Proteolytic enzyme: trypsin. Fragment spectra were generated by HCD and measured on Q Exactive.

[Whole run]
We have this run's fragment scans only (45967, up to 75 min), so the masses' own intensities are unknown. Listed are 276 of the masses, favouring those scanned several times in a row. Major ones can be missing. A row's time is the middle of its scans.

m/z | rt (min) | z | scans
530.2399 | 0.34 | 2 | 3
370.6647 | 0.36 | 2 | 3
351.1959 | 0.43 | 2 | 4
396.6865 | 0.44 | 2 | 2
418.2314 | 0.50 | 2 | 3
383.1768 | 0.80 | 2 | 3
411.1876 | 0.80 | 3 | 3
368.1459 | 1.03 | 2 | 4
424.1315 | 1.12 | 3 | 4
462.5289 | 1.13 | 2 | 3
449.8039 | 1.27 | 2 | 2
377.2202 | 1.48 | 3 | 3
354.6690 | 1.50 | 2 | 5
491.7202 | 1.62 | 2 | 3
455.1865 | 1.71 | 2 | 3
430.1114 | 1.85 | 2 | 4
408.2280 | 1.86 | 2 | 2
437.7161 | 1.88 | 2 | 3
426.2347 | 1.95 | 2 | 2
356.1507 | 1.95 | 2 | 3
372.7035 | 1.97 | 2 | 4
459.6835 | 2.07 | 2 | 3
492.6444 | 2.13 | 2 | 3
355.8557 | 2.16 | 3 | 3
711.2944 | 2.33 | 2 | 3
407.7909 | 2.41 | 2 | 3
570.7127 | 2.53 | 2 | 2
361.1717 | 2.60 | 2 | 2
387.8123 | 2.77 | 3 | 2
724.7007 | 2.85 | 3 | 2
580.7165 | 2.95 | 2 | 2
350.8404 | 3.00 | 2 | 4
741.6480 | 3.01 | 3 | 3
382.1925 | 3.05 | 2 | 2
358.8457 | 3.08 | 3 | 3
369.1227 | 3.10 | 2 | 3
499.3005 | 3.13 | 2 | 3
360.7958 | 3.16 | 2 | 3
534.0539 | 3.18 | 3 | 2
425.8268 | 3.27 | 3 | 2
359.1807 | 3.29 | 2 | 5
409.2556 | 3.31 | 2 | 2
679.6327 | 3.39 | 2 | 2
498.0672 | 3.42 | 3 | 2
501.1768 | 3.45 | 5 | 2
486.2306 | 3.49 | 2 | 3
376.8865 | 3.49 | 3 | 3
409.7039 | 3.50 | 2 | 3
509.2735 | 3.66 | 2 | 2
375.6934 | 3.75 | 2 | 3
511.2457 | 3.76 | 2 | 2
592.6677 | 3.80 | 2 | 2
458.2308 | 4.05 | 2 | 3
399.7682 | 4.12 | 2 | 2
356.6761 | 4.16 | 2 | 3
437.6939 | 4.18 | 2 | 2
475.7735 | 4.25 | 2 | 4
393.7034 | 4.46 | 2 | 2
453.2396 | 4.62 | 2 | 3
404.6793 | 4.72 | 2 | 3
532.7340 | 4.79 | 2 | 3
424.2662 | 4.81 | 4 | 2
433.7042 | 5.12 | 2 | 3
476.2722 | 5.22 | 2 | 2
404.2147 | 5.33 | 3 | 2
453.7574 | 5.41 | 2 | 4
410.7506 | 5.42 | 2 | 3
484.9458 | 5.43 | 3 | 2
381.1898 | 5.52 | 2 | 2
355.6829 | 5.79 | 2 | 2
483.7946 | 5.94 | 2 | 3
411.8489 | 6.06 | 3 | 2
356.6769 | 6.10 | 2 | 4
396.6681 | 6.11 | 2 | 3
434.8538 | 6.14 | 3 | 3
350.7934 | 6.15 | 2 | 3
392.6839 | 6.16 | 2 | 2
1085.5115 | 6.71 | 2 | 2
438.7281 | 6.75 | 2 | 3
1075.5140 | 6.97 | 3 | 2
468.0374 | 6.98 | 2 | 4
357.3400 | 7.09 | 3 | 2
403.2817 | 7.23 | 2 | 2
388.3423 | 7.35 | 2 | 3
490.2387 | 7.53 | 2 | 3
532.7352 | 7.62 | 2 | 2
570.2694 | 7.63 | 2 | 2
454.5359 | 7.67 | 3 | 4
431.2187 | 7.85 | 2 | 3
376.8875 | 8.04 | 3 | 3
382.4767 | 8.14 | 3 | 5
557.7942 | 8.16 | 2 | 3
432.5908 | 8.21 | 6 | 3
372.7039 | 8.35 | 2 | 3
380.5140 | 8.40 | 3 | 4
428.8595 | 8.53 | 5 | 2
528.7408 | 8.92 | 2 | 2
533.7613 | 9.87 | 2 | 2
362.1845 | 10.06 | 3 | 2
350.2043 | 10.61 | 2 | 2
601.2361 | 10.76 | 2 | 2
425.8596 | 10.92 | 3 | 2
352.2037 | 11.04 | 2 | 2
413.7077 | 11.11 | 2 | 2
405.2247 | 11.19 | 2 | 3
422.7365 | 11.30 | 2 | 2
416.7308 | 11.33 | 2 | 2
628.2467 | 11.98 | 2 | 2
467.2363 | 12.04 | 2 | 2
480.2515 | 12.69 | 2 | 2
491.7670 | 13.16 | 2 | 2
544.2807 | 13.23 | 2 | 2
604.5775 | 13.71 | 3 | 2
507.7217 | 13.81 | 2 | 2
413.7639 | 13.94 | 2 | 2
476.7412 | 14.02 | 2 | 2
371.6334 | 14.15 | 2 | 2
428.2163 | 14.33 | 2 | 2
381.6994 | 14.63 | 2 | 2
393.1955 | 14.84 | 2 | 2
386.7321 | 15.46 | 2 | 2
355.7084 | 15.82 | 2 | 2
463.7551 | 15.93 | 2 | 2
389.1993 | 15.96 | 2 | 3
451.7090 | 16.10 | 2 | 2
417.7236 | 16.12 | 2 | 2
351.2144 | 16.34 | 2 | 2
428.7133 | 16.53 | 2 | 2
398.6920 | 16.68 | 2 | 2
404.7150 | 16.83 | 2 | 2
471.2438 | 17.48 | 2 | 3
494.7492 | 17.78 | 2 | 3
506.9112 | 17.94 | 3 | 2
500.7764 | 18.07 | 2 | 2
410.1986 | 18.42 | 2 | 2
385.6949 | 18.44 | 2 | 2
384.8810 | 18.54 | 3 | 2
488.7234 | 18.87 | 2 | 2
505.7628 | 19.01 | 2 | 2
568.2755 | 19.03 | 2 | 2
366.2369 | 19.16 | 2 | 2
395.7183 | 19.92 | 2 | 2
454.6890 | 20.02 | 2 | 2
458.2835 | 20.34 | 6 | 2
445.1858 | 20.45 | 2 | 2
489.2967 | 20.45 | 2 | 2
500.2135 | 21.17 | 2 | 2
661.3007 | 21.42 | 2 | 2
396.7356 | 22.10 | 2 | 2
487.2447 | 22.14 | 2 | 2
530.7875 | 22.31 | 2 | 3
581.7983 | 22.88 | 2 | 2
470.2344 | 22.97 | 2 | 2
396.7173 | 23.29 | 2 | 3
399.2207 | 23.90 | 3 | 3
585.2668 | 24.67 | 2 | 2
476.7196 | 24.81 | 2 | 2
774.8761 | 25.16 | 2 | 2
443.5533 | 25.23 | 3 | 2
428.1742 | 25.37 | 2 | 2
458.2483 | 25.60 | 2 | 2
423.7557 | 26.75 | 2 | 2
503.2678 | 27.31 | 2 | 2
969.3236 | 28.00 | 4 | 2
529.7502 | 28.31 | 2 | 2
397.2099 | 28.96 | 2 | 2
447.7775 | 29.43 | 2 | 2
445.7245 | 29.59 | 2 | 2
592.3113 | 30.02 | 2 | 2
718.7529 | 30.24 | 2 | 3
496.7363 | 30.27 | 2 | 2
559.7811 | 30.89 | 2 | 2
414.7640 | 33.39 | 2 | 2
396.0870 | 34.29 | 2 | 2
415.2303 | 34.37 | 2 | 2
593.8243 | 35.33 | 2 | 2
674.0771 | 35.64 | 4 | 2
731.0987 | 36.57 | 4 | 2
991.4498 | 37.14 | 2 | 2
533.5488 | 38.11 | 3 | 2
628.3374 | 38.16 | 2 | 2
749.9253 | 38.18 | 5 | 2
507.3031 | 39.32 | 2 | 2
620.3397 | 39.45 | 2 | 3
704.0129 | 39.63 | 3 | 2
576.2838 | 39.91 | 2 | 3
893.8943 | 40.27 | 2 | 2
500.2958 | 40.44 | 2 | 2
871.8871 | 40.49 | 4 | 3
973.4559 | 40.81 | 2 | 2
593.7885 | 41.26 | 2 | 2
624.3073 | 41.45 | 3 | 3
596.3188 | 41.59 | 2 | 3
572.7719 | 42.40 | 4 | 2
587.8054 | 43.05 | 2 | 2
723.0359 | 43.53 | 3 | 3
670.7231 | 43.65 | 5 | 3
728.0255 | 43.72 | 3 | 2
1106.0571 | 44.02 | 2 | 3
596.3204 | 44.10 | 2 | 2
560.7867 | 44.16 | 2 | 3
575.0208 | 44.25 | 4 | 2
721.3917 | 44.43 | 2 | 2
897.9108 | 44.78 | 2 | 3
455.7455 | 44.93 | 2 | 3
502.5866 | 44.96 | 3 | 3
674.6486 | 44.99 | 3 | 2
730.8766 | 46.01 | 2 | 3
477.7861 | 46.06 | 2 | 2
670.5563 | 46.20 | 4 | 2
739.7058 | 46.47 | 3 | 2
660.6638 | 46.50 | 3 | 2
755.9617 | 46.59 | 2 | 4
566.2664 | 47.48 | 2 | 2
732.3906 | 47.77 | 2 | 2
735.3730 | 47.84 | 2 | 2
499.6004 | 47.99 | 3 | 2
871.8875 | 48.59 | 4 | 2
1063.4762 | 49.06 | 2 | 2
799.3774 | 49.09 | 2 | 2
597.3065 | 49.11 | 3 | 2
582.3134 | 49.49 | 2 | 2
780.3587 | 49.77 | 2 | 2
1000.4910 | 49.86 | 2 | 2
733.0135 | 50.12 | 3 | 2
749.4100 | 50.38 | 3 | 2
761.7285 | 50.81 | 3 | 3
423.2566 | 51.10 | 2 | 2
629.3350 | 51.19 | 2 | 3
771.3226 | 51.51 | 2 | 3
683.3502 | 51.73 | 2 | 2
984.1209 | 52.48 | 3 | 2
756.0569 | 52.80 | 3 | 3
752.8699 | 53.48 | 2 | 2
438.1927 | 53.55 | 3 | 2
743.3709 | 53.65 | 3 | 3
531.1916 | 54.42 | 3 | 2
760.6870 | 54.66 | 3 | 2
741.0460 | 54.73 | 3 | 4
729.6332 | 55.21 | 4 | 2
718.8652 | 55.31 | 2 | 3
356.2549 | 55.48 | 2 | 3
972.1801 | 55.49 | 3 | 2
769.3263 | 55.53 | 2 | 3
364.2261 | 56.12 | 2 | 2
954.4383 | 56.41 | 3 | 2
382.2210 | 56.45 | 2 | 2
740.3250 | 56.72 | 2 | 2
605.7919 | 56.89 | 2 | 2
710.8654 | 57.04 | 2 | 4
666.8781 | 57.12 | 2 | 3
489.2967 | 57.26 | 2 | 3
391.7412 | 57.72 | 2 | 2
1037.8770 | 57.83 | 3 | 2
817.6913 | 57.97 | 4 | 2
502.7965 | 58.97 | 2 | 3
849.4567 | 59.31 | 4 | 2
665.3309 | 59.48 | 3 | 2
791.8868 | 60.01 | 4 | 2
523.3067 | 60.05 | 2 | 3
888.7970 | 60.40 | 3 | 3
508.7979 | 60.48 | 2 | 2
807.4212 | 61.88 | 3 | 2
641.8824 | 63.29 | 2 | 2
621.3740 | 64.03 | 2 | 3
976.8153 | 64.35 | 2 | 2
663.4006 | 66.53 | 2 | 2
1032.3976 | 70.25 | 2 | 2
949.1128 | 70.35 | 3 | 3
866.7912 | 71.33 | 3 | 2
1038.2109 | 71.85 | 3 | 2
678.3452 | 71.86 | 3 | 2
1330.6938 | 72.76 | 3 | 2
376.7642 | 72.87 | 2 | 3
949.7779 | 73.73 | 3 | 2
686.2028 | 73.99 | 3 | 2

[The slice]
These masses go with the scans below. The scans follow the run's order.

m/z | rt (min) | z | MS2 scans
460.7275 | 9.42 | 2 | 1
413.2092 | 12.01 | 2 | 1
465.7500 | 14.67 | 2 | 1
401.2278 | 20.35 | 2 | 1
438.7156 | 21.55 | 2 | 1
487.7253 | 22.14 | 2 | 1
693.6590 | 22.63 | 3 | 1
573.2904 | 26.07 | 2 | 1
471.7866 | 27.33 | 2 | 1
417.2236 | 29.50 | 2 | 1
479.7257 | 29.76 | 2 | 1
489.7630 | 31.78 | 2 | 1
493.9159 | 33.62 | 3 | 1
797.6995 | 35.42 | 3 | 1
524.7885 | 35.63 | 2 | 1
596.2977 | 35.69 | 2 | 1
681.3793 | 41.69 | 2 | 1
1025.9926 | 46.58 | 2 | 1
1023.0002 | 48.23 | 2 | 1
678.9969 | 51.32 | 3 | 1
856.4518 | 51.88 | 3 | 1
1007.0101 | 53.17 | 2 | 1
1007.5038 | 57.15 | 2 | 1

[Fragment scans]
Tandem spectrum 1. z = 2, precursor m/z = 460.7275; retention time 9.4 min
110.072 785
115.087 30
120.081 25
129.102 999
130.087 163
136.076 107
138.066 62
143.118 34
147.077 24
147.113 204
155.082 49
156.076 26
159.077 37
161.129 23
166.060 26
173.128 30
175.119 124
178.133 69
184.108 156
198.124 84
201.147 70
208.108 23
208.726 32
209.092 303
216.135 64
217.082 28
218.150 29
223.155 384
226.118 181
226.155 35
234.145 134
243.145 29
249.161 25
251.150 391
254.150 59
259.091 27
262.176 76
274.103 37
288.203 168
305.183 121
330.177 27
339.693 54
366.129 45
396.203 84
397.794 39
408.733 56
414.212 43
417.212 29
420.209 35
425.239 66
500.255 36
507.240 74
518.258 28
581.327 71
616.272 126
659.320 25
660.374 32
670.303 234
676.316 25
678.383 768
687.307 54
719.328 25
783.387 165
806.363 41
Rank 1: HLYSDASK (0.99)
Ion assignments:
mz,ion
129.10,y1-H2O
110.07,imm. H
251.15,b2
223.16,a2
670.30,y6
147.11,y1
783.39,y7
130.09,y1-NH3
234.15,y2
616.27,b5
305.18,y3
136.08,imm. Y
396.20,b3-H2O
507.24,y5
216.14,y2-H2O
687.31,b6
366.13,YSD internal
414.21,b3
159.08,AS internal
274.10,SDA internal
420.21,y4

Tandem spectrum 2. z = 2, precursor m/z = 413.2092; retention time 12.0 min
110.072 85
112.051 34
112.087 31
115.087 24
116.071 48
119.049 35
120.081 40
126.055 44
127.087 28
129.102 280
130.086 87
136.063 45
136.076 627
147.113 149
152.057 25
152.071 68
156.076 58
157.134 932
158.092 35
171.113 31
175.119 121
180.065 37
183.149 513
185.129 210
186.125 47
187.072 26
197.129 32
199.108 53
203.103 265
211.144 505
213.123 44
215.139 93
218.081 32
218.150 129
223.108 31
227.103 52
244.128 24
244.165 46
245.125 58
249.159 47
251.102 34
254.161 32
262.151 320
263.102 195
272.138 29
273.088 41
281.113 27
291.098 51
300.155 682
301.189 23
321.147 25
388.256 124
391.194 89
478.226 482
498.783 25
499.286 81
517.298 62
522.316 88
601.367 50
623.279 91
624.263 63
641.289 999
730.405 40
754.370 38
Rank 1: ALYSESR (0.99)
Ion assignments:
mz,ion
641.29,y5
157.13,a2
136.08,imm. Y
478.23,y4
262.15,y2
185.13,b2
175.12,y1
623.28,y5-H2O
391.19,y3
624.26,y5-NH3
245.13,y2-NH3
754.37,y6
158.09,y1-NH3
251.10,YS internal
223.11,YS-CO internal
112.09,imm. R-NH3
321.15,y5++

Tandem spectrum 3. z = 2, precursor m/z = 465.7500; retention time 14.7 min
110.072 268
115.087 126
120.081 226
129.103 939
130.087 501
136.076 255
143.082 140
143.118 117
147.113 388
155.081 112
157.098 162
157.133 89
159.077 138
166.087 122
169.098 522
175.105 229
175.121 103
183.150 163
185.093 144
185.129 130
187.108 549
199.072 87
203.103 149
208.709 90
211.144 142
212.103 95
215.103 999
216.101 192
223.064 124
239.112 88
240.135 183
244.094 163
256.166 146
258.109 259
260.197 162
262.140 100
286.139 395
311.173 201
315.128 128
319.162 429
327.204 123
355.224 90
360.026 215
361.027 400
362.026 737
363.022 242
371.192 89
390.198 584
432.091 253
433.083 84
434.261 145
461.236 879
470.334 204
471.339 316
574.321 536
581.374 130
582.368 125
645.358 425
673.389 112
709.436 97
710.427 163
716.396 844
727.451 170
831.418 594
Rank 1: VDAAIAAGDK (0.99)
Ion assignments:
mz,ion
215.10,b2
129.10,y1-H2O
461.24,y5
716.40,y8
831.42,y9
390.20,y4
187.11,a2
574.32,y6
130.09,y1-NH3
319.16,y3
645.36,y7
286.14,b3
147.11,y1
258.11,DAA internal
244.09,AGD internal
256.17,AAI internal
143.08,AA internal
185.13,AI internal
315.13,AAGD internal
115.09,AA-CO internal
327.20,AAIA internal
262.14,y2
371.19,DAAI internal
157.13,AI-CO internal

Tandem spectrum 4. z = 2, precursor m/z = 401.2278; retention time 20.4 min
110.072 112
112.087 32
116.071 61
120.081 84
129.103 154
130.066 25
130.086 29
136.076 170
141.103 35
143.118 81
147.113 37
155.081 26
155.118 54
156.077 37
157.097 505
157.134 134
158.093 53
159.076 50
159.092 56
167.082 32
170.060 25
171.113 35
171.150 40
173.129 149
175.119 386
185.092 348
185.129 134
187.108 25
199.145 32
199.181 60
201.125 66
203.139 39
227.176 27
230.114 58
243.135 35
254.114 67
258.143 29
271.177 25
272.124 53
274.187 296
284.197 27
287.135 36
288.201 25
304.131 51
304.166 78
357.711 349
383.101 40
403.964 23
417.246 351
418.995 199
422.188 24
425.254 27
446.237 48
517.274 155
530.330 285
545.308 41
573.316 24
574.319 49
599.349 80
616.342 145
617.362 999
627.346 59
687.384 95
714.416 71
Rank 1: SPSLLER (0.99)
Ion assignments:
mz,ion
617.36,y5
157.10,a2
175.12,y1
417.25,y3
357.71,y6++
185.09,b2
530.33,y4
173.13,SL-CO internal
599.35,y5-H2O
304.17,y2
714.42,y6
254.11,b3-H2O
201.13,SL internal
199.18,LL-CO internal
272.12,b3
158.09,y1-NH3
287.14,y2-NH3
243.14,LE internal
112.09,imm. R-NH3
167.08,b2-H2O
227.18,LL internal

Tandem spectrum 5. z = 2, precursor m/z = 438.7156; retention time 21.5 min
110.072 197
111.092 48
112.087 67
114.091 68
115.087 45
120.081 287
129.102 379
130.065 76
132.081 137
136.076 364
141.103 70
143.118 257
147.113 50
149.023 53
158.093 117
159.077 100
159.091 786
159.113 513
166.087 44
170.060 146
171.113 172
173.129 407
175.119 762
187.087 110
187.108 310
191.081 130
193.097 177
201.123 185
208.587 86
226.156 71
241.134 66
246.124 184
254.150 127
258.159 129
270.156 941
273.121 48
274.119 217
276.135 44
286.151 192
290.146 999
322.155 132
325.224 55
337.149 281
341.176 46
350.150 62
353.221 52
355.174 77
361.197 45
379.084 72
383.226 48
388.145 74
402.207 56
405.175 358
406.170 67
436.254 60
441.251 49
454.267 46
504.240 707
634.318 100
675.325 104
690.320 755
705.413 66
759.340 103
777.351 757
Rank 1: VSWVDDR (0.99)
Ion assignments:
mz,ion
290.15,y2
159.09,imm. W
175.12,y1
777.35,y6
690.32,y5
504.24,y4
159.11,a2
405.18,y3
187.11,b2
337.15,y5-NH3++
274.12,SW internal
246.12,SW-CO internal
158.09,y1-NH3
759.34,y6-H2O
355.17,b3-H2O
388.15,y3-NH3
112.09,imm. R-NH3
273.12,y2-NH3

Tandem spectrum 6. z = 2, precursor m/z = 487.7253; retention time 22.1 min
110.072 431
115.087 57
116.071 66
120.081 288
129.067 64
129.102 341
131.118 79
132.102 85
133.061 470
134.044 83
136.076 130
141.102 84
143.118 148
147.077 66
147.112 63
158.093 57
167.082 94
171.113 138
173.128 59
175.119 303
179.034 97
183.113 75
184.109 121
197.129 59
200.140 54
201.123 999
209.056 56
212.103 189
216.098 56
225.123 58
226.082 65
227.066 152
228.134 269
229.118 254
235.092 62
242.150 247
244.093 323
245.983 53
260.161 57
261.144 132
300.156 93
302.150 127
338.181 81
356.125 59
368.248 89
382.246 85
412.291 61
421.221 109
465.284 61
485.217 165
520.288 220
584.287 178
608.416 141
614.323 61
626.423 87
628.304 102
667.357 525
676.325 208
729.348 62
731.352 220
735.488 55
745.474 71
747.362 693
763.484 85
Rank 1: DQFVM[Oxidation]YR (0.99)
Ion assignments:
mz,ion
667.36,y5-CH4SO
244.09,b2
175.12,y1
120.08,imm. F
731.35,y5
520.29,y4-CH4SO
584.29,y4
485.22,y3
227.07,b2-NH3
136.08,imm. Y
421.22,y3-CH4SO
338.18,y2
226.08,b2-H2O
158.09,y1-NH3
216.10,a2

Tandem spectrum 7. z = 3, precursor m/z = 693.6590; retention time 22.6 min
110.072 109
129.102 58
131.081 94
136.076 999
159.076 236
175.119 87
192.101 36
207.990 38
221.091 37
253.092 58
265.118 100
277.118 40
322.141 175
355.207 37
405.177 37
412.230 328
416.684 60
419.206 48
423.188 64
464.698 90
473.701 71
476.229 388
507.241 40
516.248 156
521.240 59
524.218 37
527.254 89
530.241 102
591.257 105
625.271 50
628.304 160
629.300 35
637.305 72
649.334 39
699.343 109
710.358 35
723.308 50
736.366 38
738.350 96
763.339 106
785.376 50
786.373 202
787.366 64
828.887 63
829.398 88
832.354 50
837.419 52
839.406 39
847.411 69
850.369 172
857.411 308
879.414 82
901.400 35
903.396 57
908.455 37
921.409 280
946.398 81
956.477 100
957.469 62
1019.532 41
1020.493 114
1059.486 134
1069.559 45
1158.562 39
Rank 1: TGYTSGAGHNLVASATDGPM[Oxidation]R (0.99)
Ion assignments:
mz,ion
136.08,imm. Y
476.23,y4
412.23,y4-CH4SO
857.41,y9-CH4SO
921.41,y9
159.08,b2
786.37,y8-CH4SO
322.14,b3
850.37,y8
628.30,y6-CH4SO
1059.49,b11
1020.49,y10
110.07,imm. H
699.34,y7-CH4SO
763.34,y7
591.26,y5
530.24,b11++
265.12,YT internal
956.48,y10-CH4SO
131.08,a2
464.70,b10-H2O++
527.25,y5-CH4SO
175.12,y1
879.41,b19++
946.40,b10
473.70,b10++
423.19,b4
828.89,y17++
416.68,b9++
521.24,b11-H2O++
903.40,y9-H2O
785.38,y16++
832.35,b9
419.21,y3
1069.56,y11-CH4SO
1158.56,b12
221.09,GY internal
405.18,b4-H2O
355.21,y3-CH4SO

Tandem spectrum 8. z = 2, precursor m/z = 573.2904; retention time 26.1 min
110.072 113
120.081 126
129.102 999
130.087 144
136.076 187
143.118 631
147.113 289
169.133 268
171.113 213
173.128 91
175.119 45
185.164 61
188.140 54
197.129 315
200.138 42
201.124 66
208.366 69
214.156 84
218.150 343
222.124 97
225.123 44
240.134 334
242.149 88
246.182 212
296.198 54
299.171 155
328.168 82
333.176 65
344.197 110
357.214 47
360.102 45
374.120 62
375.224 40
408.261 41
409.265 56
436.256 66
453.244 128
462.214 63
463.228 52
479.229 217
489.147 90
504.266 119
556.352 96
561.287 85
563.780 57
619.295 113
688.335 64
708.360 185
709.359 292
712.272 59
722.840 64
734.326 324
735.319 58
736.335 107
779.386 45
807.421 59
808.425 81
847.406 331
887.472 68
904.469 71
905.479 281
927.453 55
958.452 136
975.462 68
Rank 1: GLQIDDEEVK (0.99)
Ion assignments:
mz,ion
129.10,y1-H2O
143.12,a2
847.41,y7
734.33,y6
147.11,y1
479.23,y8-H2O++
171.11,b2
246.18,y2
299.17,b3
130.09,y1-NH3
504.27,y4
619.30,y5
489.15,DDEE internal
975.46,y8
374.12,DEE internal
357.21,y3-H2O
360.10,DDE internal
375.22,y3

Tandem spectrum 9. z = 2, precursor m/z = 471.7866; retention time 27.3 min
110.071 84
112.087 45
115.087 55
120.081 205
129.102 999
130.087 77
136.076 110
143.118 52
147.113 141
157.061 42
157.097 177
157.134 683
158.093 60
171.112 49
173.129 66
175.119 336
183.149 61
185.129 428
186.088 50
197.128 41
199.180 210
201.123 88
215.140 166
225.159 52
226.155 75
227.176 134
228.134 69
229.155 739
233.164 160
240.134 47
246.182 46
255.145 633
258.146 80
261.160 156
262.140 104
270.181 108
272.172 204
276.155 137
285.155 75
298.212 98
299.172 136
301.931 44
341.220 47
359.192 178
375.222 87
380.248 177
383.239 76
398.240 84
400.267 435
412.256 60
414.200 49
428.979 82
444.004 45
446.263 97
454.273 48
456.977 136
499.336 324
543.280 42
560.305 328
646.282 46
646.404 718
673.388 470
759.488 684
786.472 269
Rank 1: GVILNAVEK (0.99)
Ion assignments:
mz,ion
129.10,a2
673.39,y6
560.31,y5
786.47,y7
157.10,b2
147.11,y1
276.16,y2
299.17,LNA internal
270.18,b3
446.26,y4
375.22,y3
398.24,LNAV internal
258.15,y2-H2O
130.09,y1-NH3
285.16,NAV internal
412.26,ILNA internal
414.20,NAVE internal
341.22,ILN internal
543.28,y5-NH3

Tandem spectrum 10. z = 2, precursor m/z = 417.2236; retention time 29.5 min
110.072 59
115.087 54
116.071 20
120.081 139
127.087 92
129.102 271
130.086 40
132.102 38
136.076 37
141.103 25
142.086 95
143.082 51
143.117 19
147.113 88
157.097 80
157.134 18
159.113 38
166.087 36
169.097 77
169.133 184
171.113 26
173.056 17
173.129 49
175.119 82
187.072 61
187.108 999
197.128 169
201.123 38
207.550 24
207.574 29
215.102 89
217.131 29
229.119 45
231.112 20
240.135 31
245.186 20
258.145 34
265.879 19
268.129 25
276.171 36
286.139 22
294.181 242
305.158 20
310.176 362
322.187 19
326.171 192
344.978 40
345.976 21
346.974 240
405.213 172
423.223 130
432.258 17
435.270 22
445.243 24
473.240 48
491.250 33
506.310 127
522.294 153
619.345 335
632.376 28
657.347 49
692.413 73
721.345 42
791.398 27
Rank 1: DVPVEFK (0.90)
Ion assignments:
mz,ion
187.11,a2
310.18,y5++
619.35,y5
129.10,y1-H2O
294.18,y2
326.17,PVE internal
169.13,VP-CO internal
405.21,y3-H2O
197.13,VP internal
522.29,y4
120.08,imm. F
423.22,y3
215.10,b2
147.11,y1
473.24,PVEF internal
229.12,VE internal
130.09,y1-NH3
201.12,VE-CO internal
276.17,y2-H2O

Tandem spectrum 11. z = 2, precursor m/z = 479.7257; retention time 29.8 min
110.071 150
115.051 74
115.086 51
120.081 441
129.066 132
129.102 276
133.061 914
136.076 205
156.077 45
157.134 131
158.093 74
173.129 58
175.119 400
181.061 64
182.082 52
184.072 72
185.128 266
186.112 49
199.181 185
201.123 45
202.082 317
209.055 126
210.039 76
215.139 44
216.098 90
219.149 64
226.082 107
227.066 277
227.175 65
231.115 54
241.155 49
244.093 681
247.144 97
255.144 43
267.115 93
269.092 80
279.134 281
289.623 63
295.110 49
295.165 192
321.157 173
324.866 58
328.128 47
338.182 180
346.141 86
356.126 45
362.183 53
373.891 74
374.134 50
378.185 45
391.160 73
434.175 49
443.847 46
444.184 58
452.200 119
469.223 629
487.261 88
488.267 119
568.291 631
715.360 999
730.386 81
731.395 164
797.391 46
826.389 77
Relative to scan 6, this peptide measures about 16.00 Da lighter. The peaks in common include scan 6's b2, y1 and y2. Shifted by that mass: scan 6's y3 to 469.22, y4 to 568.29, y5 to 715.36.
Rank 1: DQFVMYR (0.99)
Ion assignments:
mz,ion
715.36,y5
244.09,b2
568.29,y4
469.22,y3
120.08,imm. F
175.12,y1
227.07,b2-NH3
136.08,imm. Y
338.18,y2
321.16,y2-NH3
452.20,y3-NH3
226.08,b2-H2O
247.14,FV internal
267.12,MY-CO internal
216.10,a2
826.39,y6-NH3
158.09,y1-NH3
391.16,b3
219.15,FV-CO internal
231.12,VM internal
374.13,b3-NH3
295.11,MY internal
378.19,FVM internal

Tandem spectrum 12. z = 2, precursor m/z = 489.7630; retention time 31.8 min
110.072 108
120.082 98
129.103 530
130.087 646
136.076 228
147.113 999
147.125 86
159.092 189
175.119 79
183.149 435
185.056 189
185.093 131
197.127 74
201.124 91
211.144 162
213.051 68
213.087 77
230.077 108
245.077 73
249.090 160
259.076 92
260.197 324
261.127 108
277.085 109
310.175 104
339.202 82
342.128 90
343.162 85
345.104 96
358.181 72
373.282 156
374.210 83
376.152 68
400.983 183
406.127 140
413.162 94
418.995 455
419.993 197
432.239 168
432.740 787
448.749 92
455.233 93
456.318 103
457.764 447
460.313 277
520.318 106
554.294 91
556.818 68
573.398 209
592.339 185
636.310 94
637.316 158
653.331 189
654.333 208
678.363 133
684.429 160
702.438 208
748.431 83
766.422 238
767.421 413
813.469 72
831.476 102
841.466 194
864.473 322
Rank 1: M[Oxidation]EELSLIK (0.99)
Ion assignments:
mz,ion
147.11,y1
130.09,y1-NH3
129.10,y1-H2O
457.76,p-CH4SO++
260.20,y2
460.31,y4
573.40,y5
702.44,y6
249.09,a2
684.43,y6-H2O
373.28,y3
406.13,b3
277.09,b2
831.48,y7
259.08,b2-H2O
342.13,b3-CH4SO
213.09,b2-CH4SO
813.47,y7-H2O

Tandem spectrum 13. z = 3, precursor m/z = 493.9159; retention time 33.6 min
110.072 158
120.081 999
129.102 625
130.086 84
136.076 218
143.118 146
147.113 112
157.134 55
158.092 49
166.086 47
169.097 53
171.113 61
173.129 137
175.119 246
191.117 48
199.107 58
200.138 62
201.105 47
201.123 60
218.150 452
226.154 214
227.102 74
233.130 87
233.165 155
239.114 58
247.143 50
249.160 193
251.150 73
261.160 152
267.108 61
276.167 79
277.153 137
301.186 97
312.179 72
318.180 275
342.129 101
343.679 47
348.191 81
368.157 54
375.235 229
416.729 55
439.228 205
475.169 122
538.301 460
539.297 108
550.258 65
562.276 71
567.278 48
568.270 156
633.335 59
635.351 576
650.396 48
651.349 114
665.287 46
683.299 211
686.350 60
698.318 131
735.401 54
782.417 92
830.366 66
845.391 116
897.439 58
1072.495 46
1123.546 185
Rank 1: MPKPEDFPYTVR (0.99)
Ion assignments:
mz,ion
120.08,imm. F
635.35,y5
538.30,y4
318.18,y5++
175.12,y1
375.24,y3
136.08,imm. Y
226.15,PK internal
1123.55,y9
173.13,TV-CO internal
698.32,b6
845.39,b7
342.13,PED internal
782.42,y6
227.10,PE internal
562.28,y9++
201.12,TV internal
199.11,PE-CO internal
897.44,y7
158.09,y1-NH3
567.28,PKPED internal
201.11,a2

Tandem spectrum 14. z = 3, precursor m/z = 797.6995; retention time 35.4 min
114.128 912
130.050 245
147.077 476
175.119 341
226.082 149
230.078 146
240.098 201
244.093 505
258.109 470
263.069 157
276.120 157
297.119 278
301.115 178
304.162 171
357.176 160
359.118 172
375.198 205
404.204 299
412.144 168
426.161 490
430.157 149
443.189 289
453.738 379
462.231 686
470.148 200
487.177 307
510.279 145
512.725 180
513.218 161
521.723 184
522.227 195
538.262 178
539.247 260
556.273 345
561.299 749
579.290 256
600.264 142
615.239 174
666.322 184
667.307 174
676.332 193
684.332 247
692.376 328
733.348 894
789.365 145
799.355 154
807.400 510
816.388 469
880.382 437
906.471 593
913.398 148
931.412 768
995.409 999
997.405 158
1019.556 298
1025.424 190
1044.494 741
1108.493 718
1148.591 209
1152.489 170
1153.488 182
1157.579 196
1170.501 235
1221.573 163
Rank 1: QANEIQDNEQILDM[Oxidation]GDVSAER (0.99)
Ion assignments:
mz,ion
995.41,y9
733.35,y7
931.41,y9-CH4SO
561.30,y5
1044.49,y10-CH4SO
1108.49,y10
462.23,y4
244.09,NE internal
426.16,b4-NH3
258.11,EQ internal
816.39,y8-CH4SO
880.38,y8
556.27,b5
175.12,y1
487.18,QDNE internal
443.19,b4
297.12,b3-NH3
539.25,b5-NH3
684.33,b6
1170.50,b10
375.20,y3
240.10,EQ-H2O internal
1157.58,y11-CH4SO
676.33,y6
1025.42,b9-NH3
666.32,b6-H2O
1153.49,b10-H2O isotope
538.26,b5-H2O
667.31,b6-NH3
359.12,DNE internal
304.16,y2
1152.49,b10-H2O
1221.57,y11
357.18,NEI internal
263.07,DM[Oxidation] internal
799.36,b7
226.08,NE-H2O internal
913.40,b8
230.08,DN internal

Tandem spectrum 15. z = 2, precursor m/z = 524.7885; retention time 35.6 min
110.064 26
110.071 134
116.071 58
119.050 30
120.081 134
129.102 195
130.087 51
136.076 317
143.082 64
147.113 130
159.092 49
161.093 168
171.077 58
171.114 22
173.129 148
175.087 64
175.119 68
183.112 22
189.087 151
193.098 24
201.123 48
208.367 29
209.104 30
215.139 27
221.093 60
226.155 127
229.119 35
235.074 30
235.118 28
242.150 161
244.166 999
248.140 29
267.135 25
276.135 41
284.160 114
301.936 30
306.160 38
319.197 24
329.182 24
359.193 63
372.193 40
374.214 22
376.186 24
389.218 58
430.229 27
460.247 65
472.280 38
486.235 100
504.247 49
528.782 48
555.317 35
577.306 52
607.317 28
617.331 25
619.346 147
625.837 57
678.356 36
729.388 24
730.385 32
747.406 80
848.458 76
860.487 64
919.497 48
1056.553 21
Rank 1: TSLQFIDPK (0.99)
Ion assignments:
mz,ion
244.17,y2
129.10,y1-H2O
161.09,a2
242.15,LQ internal
189.09,b2
173.13,SL-CO internal
619.35,y5
120.08,imm. F
147.11,y1
226.16,y2-H2O
284.16,b3-H2O
747.41,y6
860.49,y7
359.19,y3
389.22,LQF internal
171.08,b2-H2O
130.09,y1-NH3
504.25,QFID internal
201.12,SL internal
276.14,QF internal
472.28,y4
229.12,ID internal
730.39,y6-NH3
248.14,QF-CO internal
430.23,b4
376.19,FID internal
729.39,y6-H2O
329.18,SLQ internal
183.11,SL-H2O internal

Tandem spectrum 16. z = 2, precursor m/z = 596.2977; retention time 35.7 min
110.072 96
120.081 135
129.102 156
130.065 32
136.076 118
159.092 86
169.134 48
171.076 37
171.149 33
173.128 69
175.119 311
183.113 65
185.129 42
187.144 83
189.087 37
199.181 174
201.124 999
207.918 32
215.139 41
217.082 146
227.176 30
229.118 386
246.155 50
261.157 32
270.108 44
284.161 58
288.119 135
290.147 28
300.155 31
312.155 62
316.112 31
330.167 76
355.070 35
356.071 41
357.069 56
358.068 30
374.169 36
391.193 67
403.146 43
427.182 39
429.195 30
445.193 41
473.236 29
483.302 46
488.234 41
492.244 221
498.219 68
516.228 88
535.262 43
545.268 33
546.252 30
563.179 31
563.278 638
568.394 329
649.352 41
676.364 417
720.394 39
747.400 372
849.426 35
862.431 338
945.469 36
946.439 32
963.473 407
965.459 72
Rank 1: DLTDALATTDR (0.99)
Ion assignments:
mz,ion
201.12,a2
563.28,y5
676.36,y6
963.47,y9
229.12,b2
747.40,y7
862.43,y8
175.12,y1
492.24,y4
217.08,TD internal
288.12,TDA internal
516.23,b5
187.14,LT-CO internal
330.17,b3
498.22,b5-H2O
391.19,y3
312.16,b3-H2O
270.11,TDA-H2O internal
185.13,AL internal
488.23,a5
215.14,LT internal
445.19,b4
427.18,b4-H2O
189.09,TD-CO internal
374.17,y3-NH3
945.47,y9-H2O
545.27,y5-H2O
300.16,DAL internal
546.25,y5-NH3
473.24,y9-H2O++
290.15,y2

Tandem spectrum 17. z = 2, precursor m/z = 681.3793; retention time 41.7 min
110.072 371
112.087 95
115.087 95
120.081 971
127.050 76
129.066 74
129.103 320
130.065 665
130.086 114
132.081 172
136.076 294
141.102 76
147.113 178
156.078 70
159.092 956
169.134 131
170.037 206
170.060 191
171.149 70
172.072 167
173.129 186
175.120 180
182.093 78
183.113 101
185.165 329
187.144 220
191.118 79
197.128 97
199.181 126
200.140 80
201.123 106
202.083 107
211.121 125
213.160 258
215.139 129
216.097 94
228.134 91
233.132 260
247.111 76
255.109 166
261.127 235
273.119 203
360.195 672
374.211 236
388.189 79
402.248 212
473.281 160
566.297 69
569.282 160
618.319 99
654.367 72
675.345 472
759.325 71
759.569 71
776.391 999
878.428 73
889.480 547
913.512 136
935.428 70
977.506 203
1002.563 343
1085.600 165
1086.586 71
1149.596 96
Rank 1: LVM[Oxidation]LLTGTDNIR (0.99)
Ion assignments:
mz,ion
776.39,y7
360.20,b3
889.48,y8
675.35,y6
1002.56,y9
185.17,a2
213.16,b2
374.21,M[Oxidation]LL internal
402.25,y3
175.12,y1
1085.60,y10-CH4SO
473.28,b4
618.32,y5
1149.60,y10
112.09,imm. R-NH3
566.30,y10-H2O++

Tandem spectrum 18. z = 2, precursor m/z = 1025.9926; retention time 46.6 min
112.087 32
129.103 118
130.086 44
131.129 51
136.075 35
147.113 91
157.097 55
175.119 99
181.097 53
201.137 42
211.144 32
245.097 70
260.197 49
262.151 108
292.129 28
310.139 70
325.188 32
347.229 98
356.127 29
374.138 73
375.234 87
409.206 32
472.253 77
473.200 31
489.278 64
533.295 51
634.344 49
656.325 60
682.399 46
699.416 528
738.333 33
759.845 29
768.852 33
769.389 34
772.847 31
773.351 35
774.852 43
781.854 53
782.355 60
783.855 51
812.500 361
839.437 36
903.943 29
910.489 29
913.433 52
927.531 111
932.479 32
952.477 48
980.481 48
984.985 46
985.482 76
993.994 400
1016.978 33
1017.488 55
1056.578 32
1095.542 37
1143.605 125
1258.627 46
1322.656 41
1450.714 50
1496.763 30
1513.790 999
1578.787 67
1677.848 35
Rank 1: M[Oxidation]PEVQQNIYYITGESLK with a sodium ion in place of a proton (+21.982 Da); the site is not settled (0.90)
Ion assignments:
mz,ion
993.99,p-CH4SO++
129.10,y1-H2O
347.23,y3
147.11,y1
374.14,b3
245.10,b2
310.14,b3-CH4SO
1578.79,y13
656.33,y6
1017.49,p-NH3++
181.10,b2-CH4SO
1450.71,y12
260.20,y2
952.48,y16++
130.09,y1-NH3
1322.66,y11
1095.54,y9
839.44,y14++
136.08,imm. Y
1677.85,y14
1016.98,p-H2O++
932.48,y8
409.21,b4-CH4SO
473.20,b4
356.13,b3-H2O
903.94,y15++

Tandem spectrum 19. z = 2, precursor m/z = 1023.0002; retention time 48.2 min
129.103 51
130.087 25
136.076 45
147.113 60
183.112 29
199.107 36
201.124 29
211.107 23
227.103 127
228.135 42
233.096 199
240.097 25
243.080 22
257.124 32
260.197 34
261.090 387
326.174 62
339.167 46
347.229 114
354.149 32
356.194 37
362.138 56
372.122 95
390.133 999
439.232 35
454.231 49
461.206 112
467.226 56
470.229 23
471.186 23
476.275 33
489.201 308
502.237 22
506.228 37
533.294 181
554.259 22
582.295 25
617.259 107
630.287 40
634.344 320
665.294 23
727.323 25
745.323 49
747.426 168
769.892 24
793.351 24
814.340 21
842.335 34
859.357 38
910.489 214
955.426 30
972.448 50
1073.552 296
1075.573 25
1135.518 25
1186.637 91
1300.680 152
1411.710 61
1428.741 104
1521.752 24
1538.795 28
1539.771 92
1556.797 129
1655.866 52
Against scan 18, this peptide measures about 5.98 Da lighter. Shared peaks include scan 18's y1, y2 and y3.
Rank 1: M[Dioxidation]PEVQQNIYYITGESLK (0.85)
Ion assignments:
mz,ion
390.13,b3
261.09,b2
634.34,y6
489.20,b4
1073.55,y9
910.49,y8
233.10,a2
533.29,y5
747.43,y7
1300.68,y11
1556.80,y13
227.10,PE internal
347.23,y3
461.21,a4
617.26,b5
1428.74,y12
372.12,b3-H2O
1539.77,y13-NH3
1186.64,y10
326.17,PEV internal
1411.71,y12-NH3
147.11,y1
362.14,a3
1655.87,y14
129.10,y1-H2O
972.45,b8
745.32,b6
454.23,PEVQ internal
136.08,imm. Y
228.14,VQ internal
859.36,b7
356.19,VQQ internal
199.11,PE-CO internal
842.34,b7-NH3
260.20,y2
476.28,y4
257.12,QQ internal
955.43,b8-NH3
183.11,SL-H2O internal
201.12,SL internal
1538.80,y13-H2O
1135.52,b9
130.09,y1-NH3
769.89,y13-H2O++
471.19,b4-H2O
554.26,NIYY internal
243.08,b2-H2O

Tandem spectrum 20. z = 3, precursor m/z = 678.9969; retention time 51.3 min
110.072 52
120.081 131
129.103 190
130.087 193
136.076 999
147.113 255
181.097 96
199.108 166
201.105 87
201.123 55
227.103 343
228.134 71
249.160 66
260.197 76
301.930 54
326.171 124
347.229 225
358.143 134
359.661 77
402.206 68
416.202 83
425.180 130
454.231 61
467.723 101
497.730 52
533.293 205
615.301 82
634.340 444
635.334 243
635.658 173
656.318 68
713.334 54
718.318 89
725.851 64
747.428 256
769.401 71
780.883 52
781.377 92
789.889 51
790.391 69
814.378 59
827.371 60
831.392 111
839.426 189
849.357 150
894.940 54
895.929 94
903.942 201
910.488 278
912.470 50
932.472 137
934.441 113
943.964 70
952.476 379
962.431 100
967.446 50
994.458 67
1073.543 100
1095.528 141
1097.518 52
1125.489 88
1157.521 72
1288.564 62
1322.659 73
Rank 1: no confident match

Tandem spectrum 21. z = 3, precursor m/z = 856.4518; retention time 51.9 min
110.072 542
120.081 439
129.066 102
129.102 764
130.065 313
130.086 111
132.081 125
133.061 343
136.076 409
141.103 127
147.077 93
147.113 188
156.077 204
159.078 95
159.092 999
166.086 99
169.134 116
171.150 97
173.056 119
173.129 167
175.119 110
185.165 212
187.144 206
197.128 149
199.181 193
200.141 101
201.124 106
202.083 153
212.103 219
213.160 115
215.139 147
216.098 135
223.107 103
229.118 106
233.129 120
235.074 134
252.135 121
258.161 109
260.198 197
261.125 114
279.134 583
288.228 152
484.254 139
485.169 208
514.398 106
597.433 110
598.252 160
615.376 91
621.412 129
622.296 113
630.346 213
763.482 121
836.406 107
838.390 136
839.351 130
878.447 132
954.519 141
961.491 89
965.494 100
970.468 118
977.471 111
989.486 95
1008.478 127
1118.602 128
Rank 1: not identified

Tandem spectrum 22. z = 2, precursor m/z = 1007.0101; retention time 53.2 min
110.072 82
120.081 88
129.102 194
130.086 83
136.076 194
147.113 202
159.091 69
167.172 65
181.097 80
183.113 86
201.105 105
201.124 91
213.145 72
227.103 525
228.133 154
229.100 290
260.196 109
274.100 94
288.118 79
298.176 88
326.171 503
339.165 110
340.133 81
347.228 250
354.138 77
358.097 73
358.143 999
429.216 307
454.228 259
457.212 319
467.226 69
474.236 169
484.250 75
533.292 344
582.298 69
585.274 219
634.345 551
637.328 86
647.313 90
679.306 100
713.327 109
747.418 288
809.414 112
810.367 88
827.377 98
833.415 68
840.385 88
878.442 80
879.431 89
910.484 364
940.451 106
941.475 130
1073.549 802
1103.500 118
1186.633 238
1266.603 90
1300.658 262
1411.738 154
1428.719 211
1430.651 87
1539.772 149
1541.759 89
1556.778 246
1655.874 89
Compared with scan 19, this peptide measures about 31.98 Da lighter. The peaks in common include scan 19's y7, y8, y9, y10, y11, y12, y13 and y14. Shifted by that mass: scan 19's b3 to 358.14, b4 to 457.21, b5 to 585.27, b6 to 713.33, b7 to 827.38.
Rank 1: MPEVQQNIYYITGESLK (0.99)
Ion assignments:
mz,ion
358.14,b3
1073.55,y9
634.35,y6
227.10,PE internal
326.17,PEV internal
910.48,y8
533.29,y5
457.21,b4
429.22,a4
229.10,b2
747.42,y7
1300.66,y11
454.23,PEVQ internal
347.23,y3
1556.78,y13
1186.63,y10
585.27,b5
1428.72,y12
147.11,y1
129.10,y1-H2O
136.08,imm. Y
1411.74,y12-NH3
228.13,VQ internal
1539.77,y13-NH3
941.48,y16++
1103.50,b9
260.20,y2
713.33,b6
940.45,b8
201.11,a2
827.38,b7
201.12,SL internal
1266.60,b10
1655.87,y14
183.11,SL-H2O internal
130.09,y1-NH3
340.13,b3-H2O
288.12,TGE internal
484.25,QQNI internal

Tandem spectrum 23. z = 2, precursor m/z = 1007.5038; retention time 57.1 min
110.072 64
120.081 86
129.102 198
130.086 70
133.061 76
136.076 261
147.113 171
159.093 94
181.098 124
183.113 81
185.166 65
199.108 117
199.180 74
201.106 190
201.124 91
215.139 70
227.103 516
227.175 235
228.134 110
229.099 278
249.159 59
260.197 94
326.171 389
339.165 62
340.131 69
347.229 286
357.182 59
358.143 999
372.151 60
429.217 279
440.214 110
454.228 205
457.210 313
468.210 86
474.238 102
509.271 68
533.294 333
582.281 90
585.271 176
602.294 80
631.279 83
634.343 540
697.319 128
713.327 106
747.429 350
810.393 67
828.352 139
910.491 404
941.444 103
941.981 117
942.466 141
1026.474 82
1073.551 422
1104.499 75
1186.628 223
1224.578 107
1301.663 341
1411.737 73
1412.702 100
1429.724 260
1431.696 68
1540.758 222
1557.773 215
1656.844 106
Against scan 22, the neutral mass is about 0.99 Da heavier. The peaks in common include that scan's y2, y3, y5, y6, y7, y8, y9 and y10. Moved by the same mass: scan 22's b7 to 828.35, b8 to 941.44, b9 to 1104.50, y11 to 1301.66, y12 to 1429.72.
Rank 1: MPEVQQN[Deamidated]IYYITGESLK (0.99)
Ion assignments:
mz,ion
358.14,b3
634.34,y6
227.10,PE internal
1073.55,y9
910.49,y8
326.17,PEV internal
747.43,y7
1301.66,y11
533.29,y5
457.21,b4
347.23,y3
429.22,a4
229.10,b2
136.08,imm. Y
1429.72,y12
1186.63,y10
1540.76,y13-NH3
1557.77,y13
454.23,PEVQ internal
129.10,y1-H2O
201.11,a2
585.27,b5
147.11,y1
828.35,b7
697.32,PEVQQN[Deamidated] internal
199.11,PE-CO internal
941.98,y16++
228.13,VQ internal
1656.84,y14
713.33,b6
941.44,b8
1412.70,y12-NH3
260.20,y2
201.12,SL internal
183.11,SL-H2O internal
1104.50,b9
130.09,y1-NH3
215.14,IT internal
340.13,b3-H2O
372.15,QQN[Deamidated] internal

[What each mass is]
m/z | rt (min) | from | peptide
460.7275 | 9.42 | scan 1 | HLYSDASK
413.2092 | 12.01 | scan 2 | ALYSESR
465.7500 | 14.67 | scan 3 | VDAAIAAGDK
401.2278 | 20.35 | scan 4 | SPSLLER
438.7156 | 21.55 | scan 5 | VSWVDDR
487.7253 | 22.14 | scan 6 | DQFVM[Oxidation]YR
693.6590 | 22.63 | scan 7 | TGYTSGAGHNLVASATDGPM[Oxidation]R
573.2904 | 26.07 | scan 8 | GLQIDDEEVK
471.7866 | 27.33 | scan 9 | GVILNAVEK
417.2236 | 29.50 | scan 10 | DVPVEFK
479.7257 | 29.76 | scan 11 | DQFVMYR
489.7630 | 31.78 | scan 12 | M[Oxidation]EELSLIK
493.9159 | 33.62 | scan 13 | MPKPEDFPYTVR
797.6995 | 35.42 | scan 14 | QANEIQDNEQILDM[Oxidation]GDVSAER
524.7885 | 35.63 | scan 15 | TSLQFIDPK
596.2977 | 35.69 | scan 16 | DLTDALATTDR
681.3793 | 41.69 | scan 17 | LVM[Oxidation]LLTGTDNIR
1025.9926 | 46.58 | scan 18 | M[Oxidation]PEVQQNIYYITGESLK, carrying a sodium ion in place of a proton (+21.982 Da) at an undetermined site
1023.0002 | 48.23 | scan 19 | M[Dioxidation]PEVQQNIYYITGESLK
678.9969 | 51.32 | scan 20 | unassigned
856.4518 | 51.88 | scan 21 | unassigned
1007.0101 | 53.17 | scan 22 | MPEVQQNIYYITGESLK
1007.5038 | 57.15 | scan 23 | MPEVQQN[Deamidated]IYYITGESLK